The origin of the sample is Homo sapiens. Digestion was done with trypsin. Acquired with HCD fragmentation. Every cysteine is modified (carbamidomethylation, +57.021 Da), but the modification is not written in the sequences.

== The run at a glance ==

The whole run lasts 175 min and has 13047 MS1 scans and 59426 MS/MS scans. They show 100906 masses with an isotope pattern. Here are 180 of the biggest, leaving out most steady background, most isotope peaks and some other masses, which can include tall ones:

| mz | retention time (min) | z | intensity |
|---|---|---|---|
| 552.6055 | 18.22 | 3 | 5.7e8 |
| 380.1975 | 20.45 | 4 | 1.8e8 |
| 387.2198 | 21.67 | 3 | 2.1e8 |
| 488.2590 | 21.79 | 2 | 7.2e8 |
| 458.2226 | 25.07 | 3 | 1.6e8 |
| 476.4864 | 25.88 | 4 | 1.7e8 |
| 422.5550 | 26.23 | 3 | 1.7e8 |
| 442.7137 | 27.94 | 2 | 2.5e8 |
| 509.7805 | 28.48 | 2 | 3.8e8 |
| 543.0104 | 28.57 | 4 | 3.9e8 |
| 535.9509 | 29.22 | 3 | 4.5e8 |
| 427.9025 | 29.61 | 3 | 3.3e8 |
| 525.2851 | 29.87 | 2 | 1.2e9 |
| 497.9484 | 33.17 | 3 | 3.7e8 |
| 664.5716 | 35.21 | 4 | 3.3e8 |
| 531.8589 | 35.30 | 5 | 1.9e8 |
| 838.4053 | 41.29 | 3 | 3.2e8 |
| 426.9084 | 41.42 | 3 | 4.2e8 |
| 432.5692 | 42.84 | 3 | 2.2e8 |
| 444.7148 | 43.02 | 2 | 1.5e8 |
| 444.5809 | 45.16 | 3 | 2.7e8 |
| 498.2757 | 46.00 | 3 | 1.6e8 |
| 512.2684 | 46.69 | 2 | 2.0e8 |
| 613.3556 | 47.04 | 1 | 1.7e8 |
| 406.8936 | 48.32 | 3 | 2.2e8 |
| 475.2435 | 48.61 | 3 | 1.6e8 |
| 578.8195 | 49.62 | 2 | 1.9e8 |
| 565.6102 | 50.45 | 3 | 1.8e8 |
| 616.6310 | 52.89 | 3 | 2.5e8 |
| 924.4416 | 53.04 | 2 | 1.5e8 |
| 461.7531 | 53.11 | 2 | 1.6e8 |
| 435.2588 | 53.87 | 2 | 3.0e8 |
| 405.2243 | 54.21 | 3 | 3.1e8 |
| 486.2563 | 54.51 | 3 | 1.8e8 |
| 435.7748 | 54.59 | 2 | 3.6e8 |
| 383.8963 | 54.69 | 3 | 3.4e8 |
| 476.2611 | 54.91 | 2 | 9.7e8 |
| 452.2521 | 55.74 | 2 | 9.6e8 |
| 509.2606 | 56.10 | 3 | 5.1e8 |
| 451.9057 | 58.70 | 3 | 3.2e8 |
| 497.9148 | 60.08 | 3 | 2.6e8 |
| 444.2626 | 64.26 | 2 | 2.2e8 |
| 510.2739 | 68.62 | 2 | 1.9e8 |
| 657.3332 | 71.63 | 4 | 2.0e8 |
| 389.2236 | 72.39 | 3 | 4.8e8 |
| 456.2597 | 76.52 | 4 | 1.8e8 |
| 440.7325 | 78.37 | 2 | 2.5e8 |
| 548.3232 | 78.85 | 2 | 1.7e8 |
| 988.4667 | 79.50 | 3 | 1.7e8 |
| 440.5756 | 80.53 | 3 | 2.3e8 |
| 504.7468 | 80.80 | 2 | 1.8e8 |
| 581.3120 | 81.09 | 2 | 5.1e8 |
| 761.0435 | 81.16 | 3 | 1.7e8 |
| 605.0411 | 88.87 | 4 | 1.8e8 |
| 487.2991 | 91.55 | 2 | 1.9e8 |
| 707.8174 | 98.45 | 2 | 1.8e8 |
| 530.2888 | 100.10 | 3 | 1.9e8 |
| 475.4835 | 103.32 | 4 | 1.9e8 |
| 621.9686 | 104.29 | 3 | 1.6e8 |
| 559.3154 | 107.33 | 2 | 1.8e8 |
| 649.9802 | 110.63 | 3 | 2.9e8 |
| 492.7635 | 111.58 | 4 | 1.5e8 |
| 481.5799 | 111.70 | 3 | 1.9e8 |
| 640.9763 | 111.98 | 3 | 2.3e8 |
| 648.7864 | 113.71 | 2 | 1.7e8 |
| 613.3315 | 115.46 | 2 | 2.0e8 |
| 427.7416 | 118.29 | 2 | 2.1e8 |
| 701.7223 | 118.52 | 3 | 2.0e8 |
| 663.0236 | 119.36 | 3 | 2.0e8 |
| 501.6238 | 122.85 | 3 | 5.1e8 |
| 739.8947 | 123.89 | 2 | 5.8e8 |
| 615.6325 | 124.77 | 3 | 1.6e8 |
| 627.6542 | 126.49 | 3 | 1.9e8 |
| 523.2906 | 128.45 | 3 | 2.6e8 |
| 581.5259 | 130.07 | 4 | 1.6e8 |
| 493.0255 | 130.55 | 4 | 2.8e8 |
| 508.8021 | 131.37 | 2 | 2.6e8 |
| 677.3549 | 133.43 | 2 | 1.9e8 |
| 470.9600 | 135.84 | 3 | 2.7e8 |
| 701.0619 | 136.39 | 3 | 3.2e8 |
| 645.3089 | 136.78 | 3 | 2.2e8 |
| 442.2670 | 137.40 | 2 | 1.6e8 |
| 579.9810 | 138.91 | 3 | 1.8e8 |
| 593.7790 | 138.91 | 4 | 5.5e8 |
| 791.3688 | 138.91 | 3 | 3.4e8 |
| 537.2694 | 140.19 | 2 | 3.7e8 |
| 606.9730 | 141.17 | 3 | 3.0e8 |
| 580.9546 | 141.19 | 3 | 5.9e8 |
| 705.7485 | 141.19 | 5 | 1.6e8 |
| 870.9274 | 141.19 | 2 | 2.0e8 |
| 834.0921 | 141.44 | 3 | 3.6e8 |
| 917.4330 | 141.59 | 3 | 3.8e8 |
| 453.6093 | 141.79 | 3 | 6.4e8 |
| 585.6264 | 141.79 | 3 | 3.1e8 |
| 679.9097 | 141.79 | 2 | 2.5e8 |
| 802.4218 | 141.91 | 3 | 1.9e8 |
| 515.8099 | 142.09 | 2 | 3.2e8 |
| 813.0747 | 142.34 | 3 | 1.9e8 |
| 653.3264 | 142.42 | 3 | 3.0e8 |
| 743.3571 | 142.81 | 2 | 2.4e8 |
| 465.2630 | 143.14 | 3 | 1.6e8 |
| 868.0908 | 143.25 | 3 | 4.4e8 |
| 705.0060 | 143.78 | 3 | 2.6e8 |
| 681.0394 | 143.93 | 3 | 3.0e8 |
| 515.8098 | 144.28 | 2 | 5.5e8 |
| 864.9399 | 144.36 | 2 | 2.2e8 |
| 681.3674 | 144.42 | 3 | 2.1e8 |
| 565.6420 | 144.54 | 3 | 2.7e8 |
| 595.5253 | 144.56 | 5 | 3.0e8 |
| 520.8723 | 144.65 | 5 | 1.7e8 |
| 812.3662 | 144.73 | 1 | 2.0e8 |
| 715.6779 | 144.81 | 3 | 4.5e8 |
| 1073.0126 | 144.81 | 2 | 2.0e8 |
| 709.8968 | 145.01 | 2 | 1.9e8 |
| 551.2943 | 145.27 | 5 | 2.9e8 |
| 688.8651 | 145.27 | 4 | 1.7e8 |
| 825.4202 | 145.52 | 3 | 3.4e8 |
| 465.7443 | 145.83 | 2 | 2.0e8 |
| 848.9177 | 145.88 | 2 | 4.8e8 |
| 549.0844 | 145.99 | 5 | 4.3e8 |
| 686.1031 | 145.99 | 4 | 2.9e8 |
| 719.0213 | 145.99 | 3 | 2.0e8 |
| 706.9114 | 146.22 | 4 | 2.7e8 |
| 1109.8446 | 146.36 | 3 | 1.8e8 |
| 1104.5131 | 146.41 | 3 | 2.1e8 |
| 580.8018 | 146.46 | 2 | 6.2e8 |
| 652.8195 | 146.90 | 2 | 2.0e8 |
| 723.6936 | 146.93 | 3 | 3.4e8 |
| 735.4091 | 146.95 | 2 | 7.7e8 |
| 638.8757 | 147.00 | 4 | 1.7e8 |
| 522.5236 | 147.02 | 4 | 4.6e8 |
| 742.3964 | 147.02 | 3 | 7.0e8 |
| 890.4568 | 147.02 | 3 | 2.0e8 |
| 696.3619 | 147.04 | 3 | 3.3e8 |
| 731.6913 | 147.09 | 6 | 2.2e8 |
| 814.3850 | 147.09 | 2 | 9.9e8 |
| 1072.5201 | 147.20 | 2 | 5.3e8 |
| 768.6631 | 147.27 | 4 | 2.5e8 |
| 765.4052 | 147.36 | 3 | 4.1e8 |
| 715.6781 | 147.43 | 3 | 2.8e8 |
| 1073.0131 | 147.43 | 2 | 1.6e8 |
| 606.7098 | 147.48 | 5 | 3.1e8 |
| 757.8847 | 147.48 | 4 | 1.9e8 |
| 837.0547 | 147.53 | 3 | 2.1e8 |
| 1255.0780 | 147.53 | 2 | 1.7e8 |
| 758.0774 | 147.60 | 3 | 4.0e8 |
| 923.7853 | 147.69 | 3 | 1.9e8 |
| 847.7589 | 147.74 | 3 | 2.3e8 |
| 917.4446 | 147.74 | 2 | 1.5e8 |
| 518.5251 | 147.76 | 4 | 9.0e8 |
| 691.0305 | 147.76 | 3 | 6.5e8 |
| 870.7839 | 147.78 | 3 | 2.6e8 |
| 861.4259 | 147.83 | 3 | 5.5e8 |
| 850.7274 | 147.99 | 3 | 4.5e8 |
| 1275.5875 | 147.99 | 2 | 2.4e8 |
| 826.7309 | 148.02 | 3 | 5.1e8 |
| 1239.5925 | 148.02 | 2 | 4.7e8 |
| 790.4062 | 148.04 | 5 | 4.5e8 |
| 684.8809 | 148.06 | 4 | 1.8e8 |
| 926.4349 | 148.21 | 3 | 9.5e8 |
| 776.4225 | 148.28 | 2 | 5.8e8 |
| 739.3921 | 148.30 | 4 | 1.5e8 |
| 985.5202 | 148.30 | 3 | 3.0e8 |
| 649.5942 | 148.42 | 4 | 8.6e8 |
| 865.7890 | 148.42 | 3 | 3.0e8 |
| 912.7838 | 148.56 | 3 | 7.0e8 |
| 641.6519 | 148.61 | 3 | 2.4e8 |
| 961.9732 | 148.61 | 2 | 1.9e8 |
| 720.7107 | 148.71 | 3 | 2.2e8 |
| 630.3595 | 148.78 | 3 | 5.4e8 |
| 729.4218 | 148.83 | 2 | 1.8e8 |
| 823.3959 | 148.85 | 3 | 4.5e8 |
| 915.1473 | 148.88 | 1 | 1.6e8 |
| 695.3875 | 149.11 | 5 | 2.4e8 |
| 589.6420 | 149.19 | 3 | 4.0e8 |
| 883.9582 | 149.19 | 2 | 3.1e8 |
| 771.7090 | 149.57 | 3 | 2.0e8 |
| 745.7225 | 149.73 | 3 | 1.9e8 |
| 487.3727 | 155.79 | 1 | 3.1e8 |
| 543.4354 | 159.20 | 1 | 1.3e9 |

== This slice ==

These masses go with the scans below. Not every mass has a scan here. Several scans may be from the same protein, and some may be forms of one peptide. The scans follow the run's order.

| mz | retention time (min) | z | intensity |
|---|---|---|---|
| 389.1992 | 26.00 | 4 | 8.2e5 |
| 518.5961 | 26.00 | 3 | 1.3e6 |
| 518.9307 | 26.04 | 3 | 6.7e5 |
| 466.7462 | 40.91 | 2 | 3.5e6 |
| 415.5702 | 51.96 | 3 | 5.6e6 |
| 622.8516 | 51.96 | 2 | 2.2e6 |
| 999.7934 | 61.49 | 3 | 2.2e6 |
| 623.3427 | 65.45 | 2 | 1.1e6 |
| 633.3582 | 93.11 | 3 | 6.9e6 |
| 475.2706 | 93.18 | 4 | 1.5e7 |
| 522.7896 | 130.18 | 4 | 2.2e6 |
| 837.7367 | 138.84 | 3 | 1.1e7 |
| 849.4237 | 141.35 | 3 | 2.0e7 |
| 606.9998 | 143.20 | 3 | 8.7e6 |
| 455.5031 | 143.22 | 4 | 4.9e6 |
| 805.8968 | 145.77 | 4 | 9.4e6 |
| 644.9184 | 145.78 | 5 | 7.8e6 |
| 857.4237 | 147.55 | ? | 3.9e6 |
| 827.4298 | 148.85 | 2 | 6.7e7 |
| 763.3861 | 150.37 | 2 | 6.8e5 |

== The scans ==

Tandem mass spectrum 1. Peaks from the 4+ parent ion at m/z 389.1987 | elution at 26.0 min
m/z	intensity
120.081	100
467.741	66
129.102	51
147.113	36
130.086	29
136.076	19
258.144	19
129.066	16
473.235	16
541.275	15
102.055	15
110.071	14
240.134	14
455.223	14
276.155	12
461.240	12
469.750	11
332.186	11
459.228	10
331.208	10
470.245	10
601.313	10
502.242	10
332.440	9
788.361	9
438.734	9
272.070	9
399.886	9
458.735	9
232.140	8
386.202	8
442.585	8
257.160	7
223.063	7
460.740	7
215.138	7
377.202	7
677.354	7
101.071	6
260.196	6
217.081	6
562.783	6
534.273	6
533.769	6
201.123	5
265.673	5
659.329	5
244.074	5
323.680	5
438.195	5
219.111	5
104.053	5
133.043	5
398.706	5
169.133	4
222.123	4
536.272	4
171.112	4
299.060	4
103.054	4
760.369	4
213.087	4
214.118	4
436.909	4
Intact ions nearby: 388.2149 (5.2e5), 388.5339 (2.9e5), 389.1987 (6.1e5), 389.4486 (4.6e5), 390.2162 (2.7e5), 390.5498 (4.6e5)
Peptide: KQESFCRLQTEK
Reliability: 99%
Ion assignments: 101.071: Imm-Q, 102.055: Imm-E, 120.081: b2-H2O^2, 129.102: y1-H2O, 130.086: y1-NH3, 133.043: Imm-C(cam), 147.113: y1, 217.081: internal ES, 240.134: b2-NH3, 257.160: b2, 258.144: y2-H2O, 276.155: y2, 377.202: y3, 386.202: b3, 455.223: b4-H2O, 458.735: y7-H2O^2, 459.228: y7-NH3^2, 467.741: y7^2, 473.235: b4, 541.275: y8^2, 601.313: y5-NH3

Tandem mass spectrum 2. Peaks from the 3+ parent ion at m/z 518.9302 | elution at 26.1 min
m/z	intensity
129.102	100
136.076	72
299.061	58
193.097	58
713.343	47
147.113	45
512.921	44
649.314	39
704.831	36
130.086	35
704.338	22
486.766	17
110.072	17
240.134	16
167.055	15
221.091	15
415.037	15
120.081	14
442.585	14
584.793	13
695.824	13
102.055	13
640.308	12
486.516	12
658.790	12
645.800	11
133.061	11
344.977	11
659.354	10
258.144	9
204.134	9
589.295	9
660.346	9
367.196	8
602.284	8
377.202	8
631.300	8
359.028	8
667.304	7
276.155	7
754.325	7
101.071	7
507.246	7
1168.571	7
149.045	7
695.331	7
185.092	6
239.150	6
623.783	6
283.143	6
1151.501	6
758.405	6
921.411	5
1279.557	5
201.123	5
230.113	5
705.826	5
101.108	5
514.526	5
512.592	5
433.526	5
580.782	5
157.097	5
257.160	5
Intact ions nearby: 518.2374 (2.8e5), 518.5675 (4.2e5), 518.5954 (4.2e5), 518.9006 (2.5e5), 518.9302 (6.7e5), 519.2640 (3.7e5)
Peptide: KQESFCRLQTEK at M+1
Reliability: 99%
Ion assignments: 101.071: Imm-Q, 101.108: a1, 102.055: Imm-E, 120.081: b2-H2O^2, 129.102: y1-H2O, 130.086: y1-NH3, 147.113: y1, 185.092: b3-NH3^2, 230.113: internal QT, 239.150: b2-H2O, 240.134: b2-NH3, 257.160: b2, 258.144: y2-H2O, 276.155: y2, 377.202: y3, 512.592: p-H2O^3, 512.921: p-NH3^3, 580.782: b9-NH3^2, 584.793: y9^2, 589.295: b9^2, 631.300: b10-NH3^2, 640.308: y10-H2O^2, 649.314: y10^2, 695.331: b11-H2O^2, 695.824: b11-NH3^2, 704.338: b11^2, 704.831: y11-NH3^2, 713.343: y11^2, 1168.571: y9

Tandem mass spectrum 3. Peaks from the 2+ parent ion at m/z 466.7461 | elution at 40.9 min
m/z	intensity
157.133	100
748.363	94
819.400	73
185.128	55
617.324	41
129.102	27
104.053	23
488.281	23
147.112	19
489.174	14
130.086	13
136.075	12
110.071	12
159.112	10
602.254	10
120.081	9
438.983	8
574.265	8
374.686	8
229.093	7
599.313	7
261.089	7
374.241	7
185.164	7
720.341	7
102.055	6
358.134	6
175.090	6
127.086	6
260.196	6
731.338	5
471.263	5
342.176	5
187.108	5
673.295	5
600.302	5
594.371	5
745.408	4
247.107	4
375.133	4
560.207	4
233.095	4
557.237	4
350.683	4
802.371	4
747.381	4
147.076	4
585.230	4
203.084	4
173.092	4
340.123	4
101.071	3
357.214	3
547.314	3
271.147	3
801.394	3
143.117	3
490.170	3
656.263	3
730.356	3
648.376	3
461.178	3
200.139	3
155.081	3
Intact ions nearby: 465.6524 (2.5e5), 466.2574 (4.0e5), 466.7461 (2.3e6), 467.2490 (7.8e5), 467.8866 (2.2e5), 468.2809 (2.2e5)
Peptide: LAMENNIK
Reliability: 99%
Ion assignments: 102.055: Imm-E, 104.053: Imm-M, 129.102: y1-H2O, 130.086: y1-NH3, 147.112: y1, 157.133: a2, 175.090: internal AM-CO, 185.128: b2, 203.084: internal AM, 229.093: internal NN, 233.095: internal ME-CO, 260.196: y2, 261.089: internal ME, 340.123: internal ENN-H2O, 342.176: internal NNI, 357.214: y3-NH3, 358.134: internal ENN, 374.241: y3, 374.686: y6^2, 375.133: internal MEN, 488.281: y4, 489.174: internal MENN, 599.313: y5-H2O, 600.302: y5-NH3, 617.324: y5, 656.263: b6-NH3, 673.295: b6, 730.356: y6-H2O, 731.338: y6-NH3, 748.363: y6, 801.394: y7-H2O, 802.371: y7-NH3, 819.400: y7

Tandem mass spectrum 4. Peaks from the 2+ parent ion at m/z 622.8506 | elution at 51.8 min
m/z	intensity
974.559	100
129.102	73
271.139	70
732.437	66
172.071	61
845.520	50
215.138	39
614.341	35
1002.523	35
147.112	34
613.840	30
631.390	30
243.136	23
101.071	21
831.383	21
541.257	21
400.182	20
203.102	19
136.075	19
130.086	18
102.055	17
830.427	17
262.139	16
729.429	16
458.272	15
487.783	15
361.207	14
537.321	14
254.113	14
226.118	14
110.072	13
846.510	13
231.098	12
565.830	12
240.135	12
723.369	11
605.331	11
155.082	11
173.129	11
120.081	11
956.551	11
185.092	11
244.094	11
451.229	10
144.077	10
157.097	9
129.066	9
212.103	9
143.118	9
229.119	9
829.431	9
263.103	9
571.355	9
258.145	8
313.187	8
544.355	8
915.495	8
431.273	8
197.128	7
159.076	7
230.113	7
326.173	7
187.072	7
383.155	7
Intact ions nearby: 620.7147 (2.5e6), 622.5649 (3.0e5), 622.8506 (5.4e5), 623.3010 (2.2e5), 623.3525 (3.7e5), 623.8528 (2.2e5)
Peptide: NGVELTSLRQK
Reliability: 99%
Ion assignments: 101.071: Imm-Q, 102.055: Imm-E, 129.102: y1-H2O, 130.086: y1-NH3, 144.077: a2, 147.112: y1, 157.097: internal GV, 172.071: b2, 197.128: internal LT-H2O, 215.138: internal LT, 229.119: internal VE, 243.136: internal EL, 254.113: b3-NH3, 258.145: y2-NH3, 271.139: b3, 383.155: b4-NH3, 400.182: b4, 431.273: y3, 458.272: internal TSLR, 487.783: y8^2, 537.321: y9^2, 544.355: y4, 565.830: y10^2, 613.840: p-H2O^2, 614.341: p-NH3^2, 631.390: y5, 732.437: y6, 845.520: y7, 956.551: y8-H2O, 974.559: y8

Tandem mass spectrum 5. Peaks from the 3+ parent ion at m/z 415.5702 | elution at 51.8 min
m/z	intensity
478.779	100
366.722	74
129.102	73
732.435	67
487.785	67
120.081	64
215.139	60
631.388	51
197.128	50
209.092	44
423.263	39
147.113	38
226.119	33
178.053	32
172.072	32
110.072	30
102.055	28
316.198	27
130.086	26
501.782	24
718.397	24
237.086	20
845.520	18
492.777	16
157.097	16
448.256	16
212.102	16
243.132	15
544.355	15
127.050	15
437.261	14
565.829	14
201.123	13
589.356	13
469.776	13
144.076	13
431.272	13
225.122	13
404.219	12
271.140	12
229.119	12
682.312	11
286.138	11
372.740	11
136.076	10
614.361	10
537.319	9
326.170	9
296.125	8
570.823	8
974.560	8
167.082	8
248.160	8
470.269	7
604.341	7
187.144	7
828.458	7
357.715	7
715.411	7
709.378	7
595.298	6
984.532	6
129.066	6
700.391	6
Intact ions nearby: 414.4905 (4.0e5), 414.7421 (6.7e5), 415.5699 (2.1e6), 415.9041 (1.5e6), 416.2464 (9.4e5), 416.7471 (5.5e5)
Same neutral mass as scan 4, in a different charge state and at about the same time. Shared peaks include that scan's y4, y5, y6, y7, y8, y8^2, y9^2 and y10^2.
Peptide: NGVELTSLRQK
Reliability: 99%
Ion assignments: 102.055: Imm-E, 129.102: y1-H2O, 130.086: y1-NH3, 144.076: a2, 147.113: y1, 157.097: internal GV, 172.072: b2, 187.144: internal LT-CO, 197.128: internal LT-H2O, 201.123: internal SL, 215.139: internal LT, 225.122: internal EL-H2O, 229.119: internal VE, 243.132: internal EL, 271.140: b3, 286.138: internal GVE, 316.198: y5^2, 357.715: y6-H2O^2, 366.722: y6^2, 423.263: y7^2, 431.272: y3, 478.779: y8-H2O^2, 487.785: y8^2, 537.319: y9^2, 544.355: y4, 565.829: y10^2, 614.361: y5-NH3, 631.388: y5, 715.411: y6-NH3, 732.435: y6, 845.520: y7, 974.560: y8

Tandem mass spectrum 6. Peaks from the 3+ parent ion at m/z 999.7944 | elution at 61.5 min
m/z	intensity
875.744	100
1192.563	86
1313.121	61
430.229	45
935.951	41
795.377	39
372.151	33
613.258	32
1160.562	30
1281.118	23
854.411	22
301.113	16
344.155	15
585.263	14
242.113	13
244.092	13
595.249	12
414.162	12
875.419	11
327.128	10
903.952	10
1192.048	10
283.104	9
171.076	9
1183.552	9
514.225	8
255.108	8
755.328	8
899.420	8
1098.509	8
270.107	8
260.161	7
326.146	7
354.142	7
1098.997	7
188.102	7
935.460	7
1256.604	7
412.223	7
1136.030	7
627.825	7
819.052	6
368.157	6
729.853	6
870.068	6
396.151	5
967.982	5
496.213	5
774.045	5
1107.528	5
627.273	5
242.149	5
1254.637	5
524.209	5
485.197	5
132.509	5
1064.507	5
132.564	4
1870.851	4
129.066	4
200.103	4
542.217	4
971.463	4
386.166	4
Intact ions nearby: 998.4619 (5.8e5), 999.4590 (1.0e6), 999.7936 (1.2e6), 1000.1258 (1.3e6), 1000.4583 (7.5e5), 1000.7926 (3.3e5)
Peptide: unassigned

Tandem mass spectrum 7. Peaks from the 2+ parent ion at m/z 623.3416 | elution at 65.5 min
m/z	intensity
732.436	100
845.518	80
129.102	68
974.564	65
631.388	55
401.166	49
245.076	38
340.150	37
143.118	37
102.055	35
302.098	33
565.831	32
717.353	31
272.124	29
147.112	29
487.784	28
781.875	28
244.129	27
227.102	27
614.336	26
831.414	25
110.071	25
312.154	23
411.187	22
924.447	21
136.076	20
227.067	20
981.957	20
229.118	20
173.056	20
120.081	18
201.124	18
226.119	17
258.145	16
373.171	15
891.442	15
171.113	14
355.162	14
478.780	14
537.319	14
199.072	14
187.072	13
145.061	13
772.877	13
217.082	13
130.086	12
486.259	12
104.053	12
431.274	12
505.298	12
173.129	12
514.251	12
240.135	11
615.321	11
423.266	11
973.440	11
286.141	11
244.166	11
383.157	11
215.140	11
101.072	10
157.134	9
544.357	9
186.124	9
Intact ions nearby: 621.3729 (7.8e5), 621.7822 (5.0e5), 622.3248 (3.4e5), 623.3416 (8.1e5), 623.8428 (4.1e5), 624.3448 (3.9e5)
Against scan 5, the neutral mass is about 0.98 Da heavier. The peaks in common include scan 5's y5, y6, y7, y7^2, y8, y8^2, y9^2 and y10^2. Moved by the same mass: that scan's b2 to 173.056, b3 to 272.124.
Peptide: N(deam)GVELTSLRQK
Reliability: 99%
Ion assignments: 101.072: Imm-Q, 102.055: Imm-E, 129.102: y1-H2O, 130.086: y1-NH3, 145.061: a2, 147.112: y1, 173.056: b2, 173.129: internal SL-CO, 201.124: internal SL, 215.140: internal LT, 229.118: internal VE, 244.129: a3, 258.145: y2-NH3, 272.124: b3, 286.141: internal GVE, 373.171: a4, 383.157: b4-H2O, 401.166: b4, 423.266: y7^2, 431.274: y3, 478.780: y8-H2O^2, 486.259: b9^2, 487.784: y8^2, 514.251: b5, 537.319: y9^2, 544.357: y4, 565.831: y10^2, 614.336: p-H2O^2, 631.388: y5, 732.436: y6, 845.518: y7, 974.564: y8

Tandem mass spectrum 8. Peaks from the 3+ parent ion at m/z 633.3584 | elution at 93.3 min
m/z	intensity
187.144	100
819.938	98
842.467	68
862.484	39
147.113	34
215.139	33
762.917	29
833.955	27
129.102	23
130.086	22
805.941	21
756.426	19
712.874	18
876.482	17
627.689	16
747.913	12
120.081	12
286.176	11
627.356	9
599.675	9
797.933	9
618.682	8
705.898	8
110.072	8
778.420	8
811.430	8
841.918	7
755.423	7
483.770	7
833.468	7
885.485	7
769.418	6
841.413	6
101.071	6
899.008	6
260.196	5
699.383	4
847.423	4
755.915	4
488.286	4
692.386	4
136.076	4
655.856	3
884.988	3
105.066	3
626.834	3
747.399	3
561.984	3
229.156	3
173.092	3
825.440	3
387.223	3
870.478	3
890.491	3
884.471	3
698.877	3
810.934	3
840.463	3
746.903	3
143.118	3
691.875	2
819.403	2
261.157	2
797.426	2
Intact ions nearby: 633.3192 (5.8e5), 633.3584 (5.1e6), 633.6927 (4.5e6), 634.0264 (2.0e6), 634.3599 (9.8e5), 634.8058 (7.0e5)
Against scan 3, this peptide measures about 965.58 Da heavier. The peaks in common include that scan's y1, y2, y4 and y7.
Peptide: TLATPAVRRLAMENNIK
Reliability: 99%
Ion assignments: 129.102: y1-H2O, 130.086: y1-NH3, 147.113: y1, 173.092: internal AT, 187.144: a2, 215.139: b2, 260.196: y2, 286.176: b3, 387.223: b4, 488.286: y4, 561.984: y15^3, 599.675: y16^3, 627.356: p-H2O^3, 627.689: p-NH3^3, 699.383: y12-NH3^2, 705.898: b13^2, 747.913: y13-NH3^2, 756.426: y13^2, 762.917: b14^2, 810.934: b15-H2O^2, 811.430: b15-NH3^2, 819.403: y7, 819.938: b15^2, 833.468: y15-H2O^2, 833.955: y15-NH3^2, 842.467: y15^2, 876.482: b16^2, 890.491: y16-NH3^2, 899.008: y16^2

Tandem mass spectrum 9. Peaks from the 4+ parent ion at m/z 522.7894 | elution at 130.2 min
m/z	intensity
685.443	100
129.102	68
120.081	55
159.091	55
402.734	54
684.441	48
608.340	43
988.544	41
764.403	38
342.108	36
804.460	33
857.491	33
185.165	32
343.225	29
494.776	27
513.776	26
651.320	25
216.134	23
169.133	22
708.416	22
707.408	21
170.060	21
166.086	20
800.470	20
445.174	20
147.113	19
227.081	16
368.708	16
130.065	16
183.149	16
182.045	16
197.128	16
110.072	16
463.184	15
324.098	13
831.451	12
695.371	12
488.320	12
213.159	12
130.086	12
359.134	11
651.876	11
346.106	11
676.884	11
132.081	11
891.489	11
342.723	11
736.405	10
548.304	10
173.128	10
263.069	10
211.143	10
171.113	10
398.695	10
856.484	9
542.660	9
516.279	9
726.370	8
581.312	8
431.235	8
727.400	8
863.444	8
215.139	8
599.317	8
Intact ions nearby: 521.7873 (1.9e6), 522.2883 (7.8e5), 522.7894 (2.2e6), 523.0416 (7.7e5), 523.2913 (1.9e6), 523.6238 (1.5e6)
Peptide: DM(ox)TVPILVSKPPVFTGKDK
Reliability: 99%
Ion assignments: 120.081: Imm-F, 129.102: y1-H2O, 130.086: y1-NH3, 147.113: y1, 263.069: b2, 346.106: b3-H2O, 445.174: b4-H2O, 463.184: b4, 494.776: y9^2, 542.660: y15^3, 548.304: y5, 599.317: internal PPVFTG, 651.876: y12^2, 695.371: y6, 708.416: y13^2, 891.489: y8, 988.544: y9
Probably co-isolated: GGQTHLGLPVFNTVK (3+), giving 608.340: y5, 651.320: b7, 707.408: y6, 764.403: b8, 804.460: y7

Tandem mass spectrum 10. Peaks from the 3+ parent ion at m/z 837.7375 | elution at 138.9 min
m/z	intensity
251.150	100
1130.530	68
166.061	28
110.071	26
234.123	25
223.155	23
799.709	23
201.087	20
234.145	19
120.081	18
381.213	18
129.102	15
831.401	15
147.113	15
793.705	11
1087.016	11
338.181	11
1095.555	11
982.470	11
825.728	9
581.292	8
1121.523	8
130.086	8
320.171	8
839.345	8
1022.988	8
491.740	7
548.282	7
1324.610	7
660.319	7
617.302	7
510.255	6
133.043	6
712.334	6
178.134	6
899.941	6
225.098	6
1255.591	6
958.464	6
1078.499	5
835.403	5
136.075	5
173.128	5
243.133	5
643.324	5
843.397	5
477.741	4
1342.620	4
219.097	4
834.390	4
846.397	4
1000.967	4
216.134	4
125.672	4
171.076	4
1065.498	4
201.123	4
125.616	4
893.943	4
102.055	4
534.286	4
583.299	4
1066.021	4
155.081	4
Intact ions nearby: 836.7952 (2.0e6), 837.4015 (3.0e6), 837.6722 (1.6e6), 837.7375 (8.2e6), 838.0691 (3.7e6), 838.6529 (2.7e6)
Peptide: LHSQEEDFRLQNSTLMAEFSK at M+1
Reliability: 99%
Ion assignments: 102.055: Imm-E, 110.071: Imm-H, 120.081: Imm-F, 129.102: y1-H2O, 130.086: y1-NH3, 147.113: y1, 201.087: internal AE, 216.134: y2-H2O, 223.155: a2, 225.098: internal HS, 234.145: y2, 251.150: b2, 320.171: b3-H2O, 338.181: b3, 381.213: y3, 510.255: y4, 581.292: y5, 712.334: y6, 799.709: y20^3, 831.401: p-H2O^3, 834.390: b14-H2O^2, 839.345: b7, 843.397: b14^2, 893.943: y15^2, 899.941: b15^2, 958.464: y16^2, 1022.988: y17^2, 1065.498: b18^2, 1078.499: y18-NH3^2, 1087.016: y18^2, 1121.523: y19-H2O^2, 1130.530: y19^2

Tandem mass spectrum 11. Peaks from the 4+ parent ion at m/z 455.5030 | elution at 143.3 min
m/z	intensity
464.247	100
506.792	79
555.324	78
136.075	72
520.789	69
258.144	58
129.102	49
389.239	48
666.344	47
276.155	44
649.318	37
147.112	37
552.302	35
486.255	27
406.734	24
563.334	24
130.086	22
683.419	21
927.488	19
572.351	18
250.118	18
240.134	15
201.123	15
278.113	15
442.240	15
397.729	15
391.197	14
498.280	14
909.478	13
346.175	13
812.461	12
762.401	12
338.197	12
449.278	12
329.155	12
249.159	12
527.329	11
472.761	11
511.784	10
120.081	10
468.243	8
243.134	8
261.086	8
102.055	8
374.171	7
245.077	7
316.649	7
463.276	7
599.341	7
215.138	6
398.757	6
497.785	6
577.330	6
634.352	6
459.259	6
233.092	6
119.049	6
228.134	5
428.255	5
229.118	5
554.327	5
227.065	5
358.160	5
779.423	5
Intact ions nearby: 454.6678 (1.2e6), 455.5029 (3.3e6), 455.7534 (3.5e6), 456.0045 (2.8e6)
Peptide: DGRILKEDILNYLEK
Reliability: 99%
Ion assignments: 102.055: Imm-E, 129.102: y1-H2O, 130.086: y1-NH3, 136.075: Imm-Y, 147.112: y1, 201.123: internal DI-CO, 215.138: internal LE-CO, 227.065: internal ED-H2O, 228.134: internal LN, 229.118: internal DI, 243.134: internal LE, 245.077: internal ED, 250.118: internal NY-CO, 258.144: y2-H2O, 276.155: y2, 278.113: internal NY, 329.155: b3, 358.160: internal EDI, 389.239: y3, 391.197: internal LNY, 397.729: b7-H2O^2, 406.734: b7^2, 442.240: b4, 464.247: b8^2, 486.255: internal LKED, 511.784: b9-H2O^2, 520.789: b9^2, 527.329: a5, 552.302: y4, 555.324: b5, 577.330: b10^2, 634.352: b11^2, 649.318: y5-NH3, 666.344: y5, 683.419: b6, 762.401: y6-NH3, 779.423: y6, 812.461: b7, 909.478: b8-H2O, 927.488: b8

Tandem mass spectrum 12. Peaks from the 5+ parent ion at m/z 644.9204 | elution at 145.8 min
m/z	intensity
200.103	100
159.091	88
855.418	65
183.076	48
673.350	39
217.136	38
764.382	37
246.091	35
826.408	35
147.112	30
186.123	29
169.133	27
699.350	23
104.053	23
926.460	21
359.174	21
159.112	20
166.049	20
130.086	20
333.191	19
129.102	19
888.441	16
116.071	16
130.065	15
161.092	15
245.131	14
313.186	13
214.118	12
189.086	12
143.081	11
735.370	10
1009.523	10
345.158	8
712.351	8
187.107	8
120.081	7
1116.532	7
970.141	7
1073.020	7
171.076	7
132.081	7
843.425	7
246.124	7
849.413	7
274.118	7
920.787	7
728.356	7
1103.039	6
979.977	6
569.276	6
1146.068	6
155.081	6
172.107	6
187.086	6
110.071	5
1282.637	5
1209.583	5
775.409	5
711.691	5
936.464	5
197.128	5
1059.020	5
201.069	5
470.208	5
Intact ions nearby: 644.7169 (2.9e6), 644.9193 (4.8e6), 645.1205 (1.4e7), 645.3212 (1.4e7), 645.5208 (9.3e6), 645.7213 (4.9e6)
Peptide: AQIMNVSWSADHRVIDGATMSRFSNLWK
Reliability: 90%
Ion assignments: 104.053: Imm-M, 110.071: Imm-H, 120.081: Imm-F, 129.102: y1-H2O, 130.086: y1-NH3, 147.112: y1, 159.091: Imm-W, 159.112: internal VS-CO, 172.107: a2, 183.076: b2-NH3, 186.123: internal NV-CO, 187.107: internal VS, 200.103: b2, 214.118: internal NV, 217.136: internal IM-CO, 245.131: internal IM, 246.091: internal MN, 246.124: internal SW-CO, 274.118: internal SW, 313.186: b3, 333.191: y2, 345.158: internal MNV, 359.174: internal IMN, 673.350: y17^3, 699.350: y12^2, 711.691: y18^3, 735.370: y19^3, 764.382: y20^3, 826.408: y21^3, 855.418: y22^3, 888.441: y23^3, 926.460: y24^3, 970.141: y25^3, 1009.523: y17^2, 1146.068: y20^2

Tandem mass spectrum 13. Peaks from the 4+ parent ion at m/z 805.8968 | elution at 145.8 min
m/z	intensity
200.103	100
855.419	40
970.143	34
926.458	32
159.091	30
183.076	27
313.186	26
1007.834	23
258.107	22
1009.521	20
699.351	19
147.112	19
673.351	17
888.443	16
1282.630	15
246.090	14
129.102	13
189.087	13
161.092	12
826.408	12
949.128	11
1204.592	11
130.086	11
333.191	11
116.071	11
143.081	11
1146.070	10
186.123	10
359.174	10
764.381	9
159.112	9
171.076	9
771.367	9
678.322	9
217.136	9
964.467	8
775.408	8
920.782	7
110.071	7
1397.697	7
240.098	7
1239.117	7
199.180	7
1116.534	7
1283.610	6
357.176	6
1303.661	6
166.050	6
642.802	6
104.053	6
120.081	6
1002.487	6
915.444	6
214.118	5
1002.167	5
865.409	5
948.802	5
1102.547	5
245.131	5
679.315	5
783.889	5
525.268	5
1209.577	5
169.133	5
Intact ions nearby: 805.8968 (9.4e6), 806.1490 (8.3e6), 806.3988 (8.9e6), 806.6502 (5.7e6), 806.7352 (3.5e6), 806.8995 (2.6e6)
Same neutral mass as scan 12, at another charge and at about the same time. The peaks in common include scan 12's y17^3, y20^2, y20^3, y21^3, y22^3, y23^3, y24^3 and y25^3.
Peptide: AQIMNVSWSADHRVIDGATMSRFSNLWK
Reliability: 90%
Ion assignments: 104.053: Imm-M, 110.071: Imm-H, 120.081: Imm-F, 129.102: y1-H2O, 130.086: y1-NH3, 147.112: y1, 159.091: Imm-W, 183.076: b2-NH3, 186.123: internal NV-CO, 200.103: b2, 214.118: internal NV, 217.136: internal IM-CO, 245.131: internal IM, 246.090: internal MN, 313.186: b3, 333.191: y2, 357.176: internal IDGA, 359.174: internal IMN, 673.351: y17^3, 699.351: y12^2, 764.381: y20^3, 826.408: y21^3, 855.419: y22^3, 888.443: y23^3, 926.458: y24^3, 970.143: y25^3, 1007.834: y26^3, 1009.521: y17^2, 1102.547: y19^2, 1146.070: y20^2, 1239.117: y21^2, 1282.630: y22^2, 1397.697: y12

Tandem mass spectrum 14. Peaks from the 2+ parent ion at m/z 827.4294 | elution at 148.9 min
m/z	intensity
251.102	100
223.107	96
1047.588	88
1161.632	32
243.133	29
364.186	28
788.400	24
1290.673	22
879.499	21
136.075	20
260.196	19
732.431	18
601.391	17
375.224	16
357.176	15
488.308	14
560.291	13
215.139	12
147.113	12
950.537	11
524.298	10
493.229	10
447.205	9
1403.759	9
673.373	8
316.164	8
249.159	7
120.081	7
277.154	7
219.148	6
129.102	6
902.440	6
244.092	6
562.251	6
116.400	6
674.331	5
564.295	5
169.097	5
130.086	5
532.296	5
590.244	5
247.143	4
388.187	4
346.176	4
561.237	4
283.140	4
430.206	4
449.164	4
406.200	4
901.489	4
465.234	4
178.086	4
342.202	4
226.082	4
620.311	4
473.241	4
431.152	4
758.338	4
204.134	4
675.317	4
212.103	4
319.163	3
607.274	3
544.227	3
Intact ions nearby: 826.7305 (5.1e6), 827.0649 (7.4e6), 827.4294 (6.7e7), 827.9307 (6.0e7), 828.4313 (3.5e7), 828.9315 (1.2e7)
Peptide: SYLENPAFMLLDLK
Reliability: 99%
Ion assignments: 120.081: Imm-F, 129.102: y1-H2O, 130.086: y1-NH3, 136.075: Imm-Y, 147.113: y1, 169.097: internal PA, 212.103: internal NP, 215.139: internal LE-CO, 223.107: a2, 226.082: internal EN-H2O, 243.133: internal LE, 244.092: internal EN, 249.159: internal YL-CO, 251.102: b2, 260.196: y2, 277.154: internal YL, 283.140: internal NPA, 316.164: internal PAF, 342.202: internal LLD, 346.176: b3-H2O, 357.176: internal LEN, 364.186: b3, 375.224: y3, 430.206: internal NPAF, 447.205: internal PAFM, 465.234: a4, 473.241: internal MLLD, 488.308: y4, 493.229: b4, 524.298: y9^2, 560.291: internal PAFML, 590.244: b5-NH3, 601.391: y5, 607.274: b5, 673.373: internal PAFMLL, 732.431: y6, 758.338: b7-NH3, 879.499: y7, 950.537: y8, 1047.588: y9, 1161.632: y10, 1290.673: y11, 1403.759: y12

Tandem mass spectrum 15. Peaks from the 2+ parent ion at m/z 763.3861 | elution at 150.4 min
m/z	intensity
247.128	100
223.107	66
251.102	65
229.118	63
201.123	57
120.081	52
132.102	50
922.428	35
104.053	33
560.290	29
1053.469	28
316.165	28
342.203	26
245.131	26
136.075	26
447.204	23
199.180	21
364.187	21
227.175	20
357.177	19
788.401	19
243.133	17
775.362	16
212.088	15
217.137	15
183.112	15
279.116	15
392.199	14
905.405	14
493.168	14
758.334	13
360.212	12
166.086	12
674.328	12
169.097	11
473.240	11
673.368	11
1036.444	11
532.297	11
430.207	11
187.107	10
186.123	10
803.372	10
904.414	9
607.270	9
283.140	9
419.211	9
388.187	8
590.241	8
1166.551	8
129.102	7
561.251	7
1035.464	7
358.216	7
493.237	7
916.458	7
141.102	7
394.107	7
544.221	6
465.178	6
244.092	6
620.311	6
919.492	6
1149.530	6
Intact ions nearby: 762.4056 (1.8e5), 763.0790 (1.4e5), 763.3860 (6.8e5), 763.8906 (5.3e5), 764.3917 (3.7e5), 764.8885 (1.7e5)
Against scan 14, the neutral mass is about 128.09 Da lighter. The peaks in common include scan 14's b2, b3 and b5. Moved by the same mass: scan 14's y4 to 360.212 (y3 here), y9 to 919.492 (y8 here).
Peptide: SYLENPAFMLLDL
Reliability: 99%
Ion assignments: 104.053: Imm-M, 120.081: Imm-F, 132.102: y1, 136.075: Imm-Y, 141.102: internal PA-CO, 169.097: internal PA, 199.180: internal LL-CO, 217.137: internal ML-CO, 223.107: a2, 227.175: internal LL, 229.118: y2-H2O, 243.133: internal LE, 244.092: internal EN, 245.131: internal ML, 247.128: y2, 251.102: b2, 279.116: internal FM, 283.140: internal NPA, 316.165: internal PAF, 342.203: y3-H2O, 357.177: internal LEN, 358.216: internal MLL, 360.212: y3, 364.187: b3, 392.199: internal FML, 430.207: internal NPAF, 447.204: internal PAFM, 473.240: internal MLLD, 560.290: internal PAFML, 590.241: b5-NH3, 607.270: b5, 673.368: internal PAFMLL, 758.334: b7-NH3, 775.362: b7, 904.414: b8-H2O, 905.405: b8-NH3, 919.492: y8, 922.428: b8, 1035.464: b9-H2O, 1036.444: b9-NH3, 1053.469: b9, 1149.530: b10-NH3, 1166.551: b10

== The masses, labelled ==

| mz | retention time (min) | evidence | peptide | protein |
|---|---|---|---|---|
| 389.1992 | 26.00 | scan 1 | KQESFCRLQTEK | GRIPAP1 |
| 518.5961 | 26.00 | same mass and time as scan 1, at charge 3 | KQESFCRLQTEK | GRIPAP1 |
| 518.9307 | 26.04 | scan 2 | KQESFCRLQTEK at M+1 | GRIPAP1 |
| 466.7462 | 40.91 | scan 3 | LAMENNIK | DBT |
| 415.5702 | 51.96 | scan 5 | NGVELTSLRQK | GRIPAP1 |
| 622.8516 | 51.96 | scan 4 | NGVELTSLRQK | GRIPAP1 |
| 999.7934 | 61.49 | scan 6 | unlabelled | - |
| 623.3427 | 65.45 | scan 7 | N(deam)GVELTSLRQK | GRIPAP1 |
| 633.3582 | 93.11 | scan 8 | TLATPAVRRLAMENNIK | DBT |
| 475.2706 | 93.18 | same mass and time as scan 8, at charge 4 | TLATPAVRRLAMENNIK | DBT |
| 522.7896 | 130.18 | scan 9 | DM(ox)TVPILVSKPPVFTGKDK | DBT |
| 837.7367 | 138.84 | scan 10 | LHSQEEDFRLQNSTLMAEFSK at M+1 | GRIPAP1 |
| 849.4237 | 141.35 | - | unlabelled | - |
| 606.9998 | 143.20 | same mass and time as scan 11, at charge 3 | DGRILKEDILNYLEK | DBT |
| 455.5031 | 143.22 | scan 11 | DGRILKEDILNYLEK | DBT |
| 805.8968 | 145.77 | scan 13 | AQIMNVSWSADHRVIDGATMSRFSNLWK | DBT |
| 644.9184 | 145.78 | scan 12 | AQIMNVSWSADHRVIDGATMSRFSNLWK | DBT |
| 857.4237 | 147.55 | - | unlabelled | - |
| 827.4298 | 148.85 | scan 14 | SYLENPAFMLLDLK | DBT |
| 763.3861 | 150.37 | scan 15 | SYLENPAFMLLDL | DBT |

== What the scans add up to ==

- Scans 1, 2, 4, 5, 7 and 10: 3 peptides of GRIP1-associated protein 1 (GRIPAP1, Q4V328). These scans cover residues 34-44, 82-102 and 238-249 of its 841 residues.
- Scans 3, 8, 9, 11, 12, 13, 14 and 15: 7 peptides of Lipoamide acyltransferase component of branched-chain alpha-keto acid dehydrogenase complex, mitochondrial (DBT, P11182). These scans cover residues 171-187, 197-211, 234-252 and 441-482 of its 482 residues.